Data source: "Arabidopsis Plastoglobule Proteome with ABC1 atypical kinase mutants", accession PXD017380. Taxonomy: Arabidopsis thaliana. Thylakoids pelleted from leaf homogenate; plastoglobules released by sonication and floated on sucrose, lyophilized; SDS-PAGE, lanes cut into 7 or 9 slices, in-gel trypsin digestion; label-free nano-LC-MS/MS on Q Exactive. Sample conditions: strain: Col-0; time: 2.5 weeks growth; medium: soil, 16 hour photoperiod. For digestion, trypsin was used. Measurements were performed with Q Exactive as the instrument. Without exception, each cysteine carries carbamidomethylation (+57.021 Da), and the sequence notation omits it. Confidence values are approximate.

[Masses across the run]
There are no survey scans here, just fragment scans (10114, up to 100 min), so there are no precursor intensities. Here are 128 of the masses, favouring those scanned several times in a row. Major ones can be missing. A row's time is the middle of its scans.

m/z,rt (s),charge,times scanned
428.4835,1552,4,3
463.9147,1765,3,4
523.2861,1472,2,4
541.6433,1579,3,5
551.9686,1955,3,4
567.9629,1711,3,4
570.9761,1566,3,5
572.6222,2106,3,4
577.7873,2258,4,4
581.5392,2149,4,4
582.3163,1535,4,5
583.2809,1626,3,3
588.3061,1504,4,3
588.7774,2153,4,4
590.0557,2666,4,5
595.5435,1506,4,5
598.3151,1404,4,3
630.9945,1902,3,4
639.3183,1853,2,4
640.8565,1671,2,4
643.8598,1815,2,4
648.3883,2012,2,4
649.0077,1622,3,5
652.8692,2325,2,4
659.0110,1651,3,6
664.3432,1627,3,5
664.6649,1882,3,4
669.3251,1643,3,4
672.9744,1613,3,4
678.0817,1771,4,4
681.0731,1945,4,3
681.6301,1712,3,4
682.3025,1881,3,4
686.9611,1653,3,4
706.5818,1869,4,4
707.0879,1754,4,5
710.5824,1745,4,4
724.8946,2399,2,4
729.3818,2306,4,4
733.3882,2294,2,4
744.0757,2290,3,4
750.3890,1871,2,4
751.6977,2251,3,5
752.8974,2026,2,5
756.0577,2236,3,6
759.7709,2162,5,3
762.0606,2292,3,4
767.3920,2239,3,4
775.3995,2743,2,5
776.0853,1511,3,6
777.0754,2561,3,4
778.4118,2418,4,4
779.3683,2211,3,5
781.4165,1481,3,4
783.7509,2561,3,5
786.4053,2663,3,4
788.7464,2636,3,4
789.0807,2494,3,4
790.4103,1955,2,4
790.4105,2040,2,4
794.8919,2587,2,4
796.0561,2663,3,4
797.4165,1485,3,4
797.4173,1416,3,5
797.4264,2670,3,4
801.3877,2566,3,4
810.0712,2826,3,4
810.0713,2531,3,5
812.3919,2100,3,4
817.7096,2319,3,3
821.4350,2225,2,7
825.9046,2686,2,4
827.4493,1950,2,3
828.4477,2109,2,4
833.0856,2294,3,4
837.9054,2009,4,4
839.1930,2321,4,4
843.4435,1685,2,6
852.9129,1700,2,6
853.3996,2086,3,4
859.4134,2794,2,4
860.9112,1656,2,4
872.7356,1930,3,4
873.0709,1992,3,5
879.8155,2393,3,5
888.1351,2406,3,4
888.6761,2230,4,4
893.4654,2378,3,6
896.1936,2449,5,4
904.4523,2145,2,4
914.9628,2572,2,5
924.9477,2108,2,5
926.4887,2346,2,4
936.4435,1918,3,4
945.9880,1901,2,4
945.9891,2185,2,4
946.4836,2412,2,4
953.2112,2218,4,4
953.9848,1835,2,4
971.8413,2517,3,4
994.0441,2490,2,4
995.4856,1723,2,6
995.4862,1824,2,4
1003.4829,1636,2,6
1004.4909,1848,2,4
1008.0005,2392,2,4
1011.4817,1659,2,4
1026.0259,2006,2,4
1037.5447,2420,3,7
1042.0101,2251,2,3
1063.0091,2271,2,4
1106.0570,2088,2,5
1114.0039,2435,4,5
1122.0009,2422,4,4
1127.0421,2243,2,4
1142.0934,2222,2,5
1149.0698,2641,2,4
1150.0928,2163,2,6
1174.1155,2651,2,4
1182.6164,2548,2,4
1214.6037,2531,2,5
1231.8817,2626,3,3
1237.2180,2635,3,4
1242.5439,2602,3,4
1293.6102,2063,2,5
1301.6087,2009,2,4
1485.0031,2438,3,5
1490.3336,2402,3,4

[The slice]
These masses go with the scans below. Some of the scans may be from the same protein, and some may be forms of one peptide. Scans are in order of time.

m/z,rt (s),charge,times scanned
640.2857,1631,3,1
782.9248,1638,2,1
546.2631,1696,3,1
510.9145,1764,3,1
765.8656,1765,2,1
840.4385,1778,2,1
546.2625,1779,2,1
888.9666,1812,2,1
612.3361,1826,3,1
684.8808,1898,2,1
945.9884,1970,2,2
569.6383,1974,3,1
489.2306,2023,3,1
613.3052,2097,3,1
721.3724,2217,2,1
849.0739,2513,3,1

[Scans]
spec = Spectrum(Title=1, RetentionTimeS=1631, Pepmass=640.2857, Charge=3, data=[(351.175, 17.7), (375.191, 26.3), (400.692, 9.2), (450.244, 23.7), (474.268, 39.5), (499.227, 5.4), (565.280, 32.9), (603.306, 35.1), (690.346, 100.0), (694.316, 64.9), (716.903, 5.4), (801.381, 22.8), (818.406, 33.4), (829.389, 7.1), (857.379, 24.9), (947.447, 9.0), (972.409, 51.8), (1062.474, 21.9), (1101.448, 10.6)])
Interpreted peaks: y4 at 474.268, y5 +E at 603.306, y6 +S at 690.346, y7 +Q at 818.406, y8 +E at 947.447, y9 +D at 1062.474, b3 +HNV at 351.175, b4 +V at 450.244, b5 +D at 565.280, b6 +E at 694.316, b7 +Y at 857.379, b8 +D at 972.409, b9 +E at 1101.448, y7-NH3 at 801.381, y7-H2O++ at 400.692, a7 at 829.389
Top hit: HNVVDEYDEQSEVAER - 99%
Source protein: Thioredoxin-like 4, chloroplastic (At1g07700, Q9C5C5)

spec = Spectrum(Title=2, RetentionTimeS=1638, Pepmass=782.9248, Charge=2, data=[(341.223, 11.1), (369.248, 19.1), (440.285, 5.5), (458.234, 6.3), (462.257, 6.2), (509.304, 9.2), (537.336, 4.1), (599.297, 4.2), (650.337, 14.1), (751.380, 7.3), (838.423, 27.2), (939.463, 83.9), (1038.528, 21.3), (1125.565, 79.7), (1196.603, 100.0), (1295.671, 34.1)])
Interpreted peaks: y4 at 462.257, y6 +ST at 650.337, y7 +T at 751.380, y8 +S at 838.423, y9 +T at 939.463, y10 +V at 1038.528, y11 +S at 1125.565, y12 +A at 1196.603, y13 +V at 1295.671, b4 at 369.248, b5 +A at 440.285, b6-H2O at 509.304
Top hit: AVVVASVTSTSTVESK - 99%
Source protein: Uncharacterized protein At4g13200, chloroplastic (At4g13200, Q8LDV3)

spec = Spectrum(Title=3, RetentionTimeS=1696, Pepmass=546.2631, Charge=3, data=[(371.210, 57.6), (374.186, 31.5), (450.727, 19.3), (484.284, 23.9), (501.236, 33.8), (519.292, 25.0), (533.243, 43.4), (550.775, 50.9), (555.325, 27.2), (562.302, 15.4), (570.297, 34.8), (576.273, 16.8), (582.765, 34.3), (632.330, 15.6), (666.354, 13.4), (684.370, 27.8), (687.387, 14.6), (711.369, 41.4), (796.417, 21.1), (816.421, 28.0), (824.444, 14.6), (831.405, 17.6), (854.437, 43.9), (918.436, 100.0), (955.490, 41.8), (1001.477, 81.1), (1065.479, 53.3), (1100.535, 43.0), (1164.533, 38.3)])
Interpreted peaks: y3 +HSK at 371.210, y4 +I at 484.284, y5 +A at 555.325, y6 +E at 684.370, y7 +M(ox) at 831.405, y8 +S at 918.436, y9 +M(ox) at 1065.479, y9++ at 533.243, y10 +V at 1164.533, y10++ at 582.765, y6-H2O at 666.354, y8-CH4SO at 854.437, y9-CH4SO at 1001.477, y10-CH4SO++ at 550.775
Top hit: MELVVM(ox)SM(ox)EAIHSK - 99%
Source protein: UspA domain-containing protein (AXX17_At5g66020, A0A178UCV0)

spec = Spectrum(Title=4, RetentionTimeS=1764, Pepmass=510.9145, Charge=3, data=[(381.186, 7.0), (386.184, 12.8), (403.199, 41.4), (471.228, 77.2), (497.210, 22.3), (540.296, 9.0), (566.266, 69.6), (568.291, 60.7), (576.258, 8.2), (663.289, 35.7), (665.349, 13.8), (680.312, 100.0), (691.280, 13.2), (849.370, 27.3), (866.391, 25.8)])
Interpreted peaks: y4 at 403.199, y5 +Y at 566.266, y6 +N at 680.312, y7 +W at 866.391, b4 at 471.228, b5 +P at 568.291, b6 +P at 665.349, y4-NH3 at 386.184, y6-NH3 at 663.289, y7-NH3 at 849.370, a5 at 540.296
Top hit: VHYAPPWNYNGGR - 99%
Source protein: hypothetical protein (At3g60810, A0A384LPW6)

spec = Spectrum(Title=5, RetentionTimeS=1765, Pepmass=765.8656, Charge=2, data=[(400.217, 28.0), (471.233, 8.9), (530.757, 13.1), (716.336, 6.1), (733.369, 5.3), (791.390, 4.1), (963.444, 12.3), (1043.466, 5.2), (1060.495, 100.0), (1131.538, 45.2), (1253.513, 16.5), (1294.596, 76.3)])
Interpreted peaks: y8 at 963.444, y9 +P at 1060.495, y9++ at 530.757, y10 +A at 1131.538, y11 +Y at 1294.596, y12++ +H at 716.336, b4 at 471.233, y9-NH3 at 1043.466
Top hit: VHYAPPWNYNGGR - 90%
Source protein: hypothetical protein (At3g60810, A0A384LPW6)

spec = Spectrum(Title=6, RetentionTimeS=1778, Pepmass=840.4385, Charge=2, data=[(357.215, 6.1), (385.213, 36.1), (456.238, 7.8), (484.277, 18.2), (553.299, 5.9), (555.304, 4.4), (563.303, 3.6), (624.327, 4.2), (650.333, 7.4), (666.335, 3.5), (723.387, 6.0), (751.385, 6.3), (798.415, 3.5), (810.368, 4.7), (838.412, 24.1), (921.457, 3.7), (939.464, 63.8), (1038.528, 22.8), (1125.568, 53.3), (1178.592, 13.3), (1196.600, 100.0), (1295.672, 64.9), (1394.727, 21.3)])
Against scan 2, this peptide measures about 115.03 Da heavier. The peaks in common include that scan's y6, y7, y8, y9, y10, y11, y12 and y13. Moved by the same mass: that scan's b4 to 484.277 (b5 here), b5 to 555.304 (b6 here).
Interpreted peaks: y5 at 563.303, y6 +S at 650.333, y7 +T at 751.385, y8 +S at 838.412, y9 +T at 939.464, y10 +V at 1038.528, y11 +S at 1125.568, y12 +A at 1196.600, y13 +V at 1295.672, y14 +V at 1394.727, b4 at 385.213, b5 +V at 484.277, b6 +A at 555.304, y9-H2O at 921.457, y12-H2O at 1178.592, b7-H2O at 624.327, a4 at 357.215
Top hit: DAVVVASVTSTSTVESK - 99%
Source protein: Uncharacterized protein At4g13200, chloroplastic (At4g13200, Q8LDV3)

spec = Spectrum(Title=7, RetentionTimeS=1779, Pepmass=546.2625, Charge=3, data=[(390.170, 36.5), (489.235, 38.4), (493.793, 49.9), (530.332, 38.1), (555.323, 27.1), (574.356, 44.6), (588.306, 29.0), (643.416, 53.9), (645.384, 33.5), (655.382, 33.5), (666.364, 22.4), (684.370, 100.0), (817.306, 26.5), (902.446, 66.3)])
Interpreted peaks: y5 at 555.323, y6 +E at 684.370, y8 +SM at 902.446, b3 +M(ox)EL at 390.170, b4 +V at 489.235, b5 +V at 588.306, y6-H2O at 666.364
Top hit: M(ox)ELVVM(ox)SMEAIHSK - 85%
Source protein: UspA domain-containing protein (AXX17_At5g66020, A0A178UCV0)

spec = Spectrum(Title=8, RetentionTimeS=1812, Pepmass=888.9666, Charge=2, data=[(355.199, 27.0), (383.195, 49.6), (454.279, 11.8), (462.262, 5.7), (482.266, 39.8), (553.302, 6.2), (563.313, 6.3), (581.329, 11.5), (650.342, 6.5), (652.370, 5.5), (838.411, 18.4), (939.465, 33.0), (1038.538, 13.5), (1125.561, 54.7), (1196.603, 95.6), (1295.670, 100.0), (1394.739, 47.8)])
Against scan 6, the neutral mass is about 97.06 Da heavier. Shared peaks include scan 6's y6, y8, y9, y10, y11, y12, y13 and y14. Moved by the same mass: that scan's b4 to 482.266 (b5 here), b5 to 581.329 (b6 here), b6 to 652.370 (b7 here).
Interpreted peaks: y4 at 462.262, y5 +T at 563.313, y6 +S at 650.342, y8 +ST at 838.411, y9 +T at 939.465, y10 +V at 1038.538, y11 +S at 1125.561, y12 +A at 1196.603, y13 +V at 1295.670, y14 +V at 1394.739, b4 at 383.195, b5 +V at 482.266, b6 +V at 581.329, b7 +A at 652.370, a4 at 355.199
Top hit: PDAVVVASVTSTSTVESK - 99%
Source protein: Uncharacterized protein At4g13200, chloroplastic (At4g13200, Q8LDV3)

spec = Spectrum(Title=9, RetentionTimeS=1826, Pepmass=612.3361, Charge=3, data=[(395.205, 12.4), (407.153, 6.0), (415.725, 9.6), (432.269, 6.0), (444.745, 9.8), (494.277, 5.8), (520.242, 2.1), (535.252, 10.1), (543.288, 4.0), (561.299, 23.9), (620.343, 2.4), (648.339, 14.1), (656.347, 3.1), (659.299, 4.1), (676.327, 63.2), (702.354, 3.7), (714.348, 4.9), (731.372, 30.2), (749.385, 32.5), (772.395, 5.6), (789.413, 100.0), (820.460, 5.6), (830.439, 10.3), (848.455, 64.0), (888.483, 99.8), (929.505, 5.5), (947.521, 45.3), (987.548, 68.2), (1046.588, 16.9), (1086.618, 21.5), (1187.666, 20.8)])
Interpreted peaks: y4 at 561.299, y5 +D at 676.327, y6 +I at 789.413, y6++ at 395.205, y7 +V at 888.483, y7++ at 444.745, y8 +V at 987.548, y8++ at 494.277, y9 +V at 1086.618, y10 +T at 1187.666, b5 at 535.252, b6 +I at 648.339, b7 +T at 749.385, b8 +V at 848.455, b9 +V at 947.521, b10 +V at 1046.588, y4-H2O at 543.288, y5-NH3 at 659.299, b7-H2O at 731.372, b8-H2O at 830.439, b8-H2O++ at 415.725, b9-H2O at 929.505, a6 at 620.343, a8 at 820.460
Top hit: KYGADITVVVIDEEKR - 99%
Source protein: UspA domain-containing protein (AXX17_At5g66020, A0A178UCV0)

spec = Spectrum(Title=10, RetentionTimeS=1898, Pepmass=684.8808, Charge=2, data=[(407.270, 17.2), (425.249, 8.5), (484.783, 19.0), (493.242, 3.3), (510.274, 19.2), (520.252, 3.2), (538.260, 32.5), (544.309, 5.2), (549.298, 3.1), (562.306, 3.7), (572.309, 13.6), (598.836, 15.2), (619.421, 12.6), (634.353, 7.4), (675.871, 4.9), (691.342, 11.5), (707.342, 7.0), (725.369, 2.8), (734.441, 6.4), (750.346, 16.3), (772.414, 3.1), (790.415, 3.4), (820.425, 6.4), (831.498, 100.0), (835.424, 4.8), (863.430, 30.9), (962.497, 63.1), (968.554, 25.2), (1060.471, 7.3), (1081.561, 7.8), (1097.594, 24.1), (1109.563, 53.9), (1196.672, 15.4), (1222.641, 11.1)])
Interpreted peaks: y3 +FLK at 407.270, y5 +IV at 619.421, y6 +D at 734.441, y7 +P at 831.498, y8 +H at 968.554, y8++ at 484.783, y9 +E at 1097.594, y9++ at 549.298, y10 +V at 1196.672, y10++ at 598.836, y11++ +A at 634.353, b5 at 538.260, b7 +PD at 750.346, b8 +I at 863.430, b9 +V at 962.497, b10 +F at 1109.563, b11 +L at 1222.641, b5-H2O at 520.252, prec-H2O++ at 675.871, int PDIVF at 572.309
Top hit: TAVEHPDIVFLK - 99%
Source protein: Thioredoxin-like 2-2, chloroplastic (At4g29670, Q8LCT3)

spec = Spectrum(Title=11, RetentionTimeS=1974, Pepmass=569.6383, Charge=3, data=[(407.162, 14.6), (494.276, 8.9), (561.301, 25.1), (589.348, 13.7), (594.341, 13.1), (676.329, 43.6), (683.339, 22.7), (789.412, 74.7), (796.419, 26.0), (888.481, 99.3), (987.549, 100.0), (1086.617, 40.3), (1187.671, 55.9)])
Relative to scan 9, this peptide measures about 128.09 Da lighter. The peaks in common include scan 9's y4, y5, y6, y7, y8, y8++, y9 and y10. Moved by the same mass: scan 9's b5 to 407.162 (b4 here).
Interpreted peaks: y4 at 561.301, y5 +D at 676.329, y6 +I at 789.412, y7 +V at 888.481, y8 +V at 987.549, y8++ at 494.276, y9 +V at 1086.617, y10 +T at 1187.671, y10++ at 594.341, b4 at 407.162
Top hit: YGADITVVVIDEEKR - 99%
Source protein: UspA domain-containing protein (AXX17_At5g66020, A0A178UCV0)

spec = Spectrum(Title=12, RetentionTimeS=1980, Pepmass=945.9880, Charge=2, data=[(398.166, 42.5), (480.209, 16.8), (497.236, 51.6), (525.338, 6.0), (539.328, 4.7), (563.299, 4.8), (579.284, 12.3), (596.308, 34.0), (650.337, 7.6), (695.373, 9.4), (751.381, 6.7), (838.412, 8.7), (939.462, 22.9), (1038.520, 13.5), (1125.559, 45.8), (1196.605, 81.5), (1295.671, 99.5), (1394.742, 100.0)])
Against scan 8, this peptide measures about 114.04 Da heavier. Recurring here: that scan's y6, y8, y9, y10, y11, y12, y13 and y14. Moved by the same mass: that scan's b4 to 497.236 (b5 here), b5 to 596.308 (b6 here), b6 to 695.373 (b7 here).
Interpreted peaks: y5 at 563.299, y6 +S at 650.337, y7 +T at 751.381, y8 +S at 838.412, y9 +T at 939.462, y10 +V at 1038.520, y11 +S at 1125.559, y12 +A at 1196.605, y13 +V at 1295.671, y14 +V at 1394.742, b4 at 398.166, b5 +V at 497.236, b6 +V at 596.308, b7 +V at 695.373, b5-NH3 at 480.209, b6-NH3 at 579.284
Top hit: NPDAVVVASVTSTSTVESK - 99%
Source protein: Uncharacterized protein At4g13200, chloroplastic (At4g13200, Q8LDV3)

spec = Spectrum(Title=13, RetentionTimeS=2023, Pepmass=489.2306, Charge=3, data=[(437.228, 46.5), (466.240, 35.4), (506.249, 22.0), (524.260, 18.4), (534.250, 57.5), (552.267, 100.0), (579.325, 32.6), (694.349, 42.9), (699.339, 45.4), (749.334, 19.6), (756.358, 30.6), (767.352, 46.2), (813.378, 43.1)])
Interpreted peaks: y4 at 552.267, y5 +F at 699.339, y6 +G at 756.358, y7 +G at 813.378, b3 +WHL at 437.228, b4 +S at 524.260, b7 +EGG at 767.352, y4-H2O at 534.250, b4-H2O at 506.249, b7-H2O at 749.334
Top hit: WHLSEGGFEEFK - 98%
Source protein: UspA domain-containing protein (AXX17_At5g66020, A0A178UCV0)

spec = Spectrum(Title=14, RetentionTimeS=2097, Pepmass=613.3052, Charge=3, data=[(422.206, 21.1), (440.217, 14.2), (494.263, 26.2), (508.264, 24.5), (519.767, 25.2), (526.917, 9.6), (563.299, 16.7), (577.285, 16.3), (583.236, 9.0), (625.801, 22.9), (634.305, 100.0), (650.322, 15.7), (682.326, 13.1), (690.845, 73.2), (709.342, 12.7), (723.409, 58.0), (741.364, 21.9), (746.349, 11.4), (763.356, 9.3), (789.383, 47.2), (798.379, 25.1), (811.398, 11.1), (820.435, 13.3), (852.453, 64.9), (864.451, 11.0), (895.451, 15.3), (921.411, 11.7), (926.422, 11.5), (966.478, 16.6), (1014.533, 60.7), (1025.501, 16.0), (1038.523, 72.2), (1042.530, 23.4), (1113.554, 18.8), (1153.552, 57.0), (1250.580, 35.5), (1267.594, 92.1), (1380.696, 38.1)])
Interpreted peaks: y4 at 494.263, y6 +TK at 723.409, y7 +E at 852.453, y8 +W at 1038.523, y8++ at 519.767, y9 +D at 1153.552, y9++ at 577.285, y10 +N at 1267.594, y10++ at 634.305, y11 +L at 1380.696, y11++ at 690.845, y12++ +T at 741.364, y13++ +N at 798.379, b12++ at 746.349, y10-NH3 at 1250.580, y11-NH3++ at 682.326, y13-H2O++ at 789.383, b4-H2O at 440.217
Top hit: EINTLNDWETKFEAK - 99%
Source protein: Probable steroid-binding protein 3 (MP3, Q9SK39)

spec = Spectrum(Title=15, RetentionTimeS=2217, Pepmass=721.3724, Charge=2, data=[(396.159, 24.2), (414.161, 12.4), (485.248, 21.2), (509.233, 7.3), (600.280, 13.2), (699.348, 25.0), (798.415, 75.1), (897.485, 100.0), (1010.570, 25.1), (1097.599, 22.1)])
Interpreted peaks: y3 +FYR at 485.248, y4 +D at 600.280, y5 +V at 699.348, y6 +V at 798.415, y7 +V at 897.485, y8 +L at 1010.570, y9 +S at 1097.599, b4-H2O at 414.161
Top hit: ETNSLVVVDFYR - 99%
Source protein: Thioredoxin-like 4, chloroplastic (At1g07700, Q9C5C5)

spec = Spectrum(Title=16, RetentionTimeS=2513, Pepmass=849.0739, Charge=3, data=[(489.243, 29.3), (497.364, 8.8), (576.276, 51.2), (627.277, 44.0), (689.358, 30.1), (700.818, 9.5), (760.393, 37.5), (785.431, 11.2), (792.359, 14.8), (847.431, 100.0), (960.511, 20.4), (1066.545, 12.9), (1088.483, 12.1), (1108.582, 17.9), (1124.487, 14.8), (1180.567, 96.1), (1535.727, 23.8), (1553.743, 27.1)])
Interpreted peaks: y5 at 489.243, y6 +S at 576.276, y7 +L at 689.358, y8 +A at 760.393, y9 +S at 847.431, y10 +L at 960.511, y15 at 1553.743, y22++ at 1180.567, y15-H2O at 1535.727
Top hit: NAPNMVDIHSTEEFLSALSGAGER - 90%
Source protein: Thioredoxin-like 2-2, chloroplastic (At4g29670, Q8LCT3)

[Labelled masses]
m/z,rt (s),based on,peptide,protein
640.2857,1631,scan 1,HNVVDEYDEQSEVAER,At1g07700
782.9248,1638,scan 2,AVVVASVTSTSTVESK,At4g13200
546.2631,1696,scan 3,MELVVM(ox)SM(ox)EAIHSK,UspA domain-containing protein (A0A178UCV0)
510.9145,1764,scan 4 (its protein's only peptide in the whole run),VHYAPPWNYNGGR,hypothetical protein (A0A384LPW6) (rests on one peptide)
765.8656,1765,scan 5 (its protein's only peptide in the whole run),VHYAPPWNYNGGR,hypothetical protein (A0A384LPW6) (rests on one peptide)
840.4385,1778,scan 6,DAVVVASVTSTSTVESK,At4g13200
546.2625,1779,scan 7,M(ox)ELVVM(ox)SMEAIHSK,UspA domain-containing protein (A0A178UCV0)
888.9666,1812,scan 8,PDAVVVASVTSTSTVESK,At4g13200
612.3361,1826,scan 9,KYGADITVVVIDEEKR,UspA domain-containing protein (A0A178UCV0)
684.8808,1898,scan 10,TAVEHPDIVFLK,At4g29670
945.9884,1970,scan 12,NPDAVVVASVTSTSTVESK,At4g13200
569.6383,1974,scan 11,YGADITVVVIDEEKR,UspA domain-containing protein (A0A178UCV0)
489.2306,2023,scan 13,WHLSEGGFEEFK,UspA domain-containing protein (A0A178UCV0)
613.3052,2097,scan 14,EINTLNDWETKFEAK,MP3
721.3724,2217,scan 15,ETNSLVVVDFYR,At1g07700
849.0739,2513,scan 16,NAPNMVDIHSTEEFLSALSGAGER,At4g29670

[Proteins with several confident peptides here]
- Scans 1 and 15: 2 peptides of Thioredoxin-like 4, chloroplastic (At1g07700, Q9C5C5). These scans cover residues 105-116 and 148-163 of its 204 residues.
- Scans 2, 6, 8 and 12: 4 peptides of Uncharacterized protein At4g13200, chloroplastic (At4g13200, Q8LDV3). These scans cover residues 151-169 of its 185 residues.
- Scans 3, 7, 9, 11 and 13: 4 peptides of UspA domain-containing protein (AXX17_At5g66020, A0A178UCV0). These scans cover residues 114-129, 144-155 and 179-192 of its 212 residues.
- Scans 10 and 16: 2 peptides of Thioredoxin-like 2-2, chloroplastic (At4g29670, Q8LCT3). These scans cover residues 101-124 and 148-159 of its 236 residues.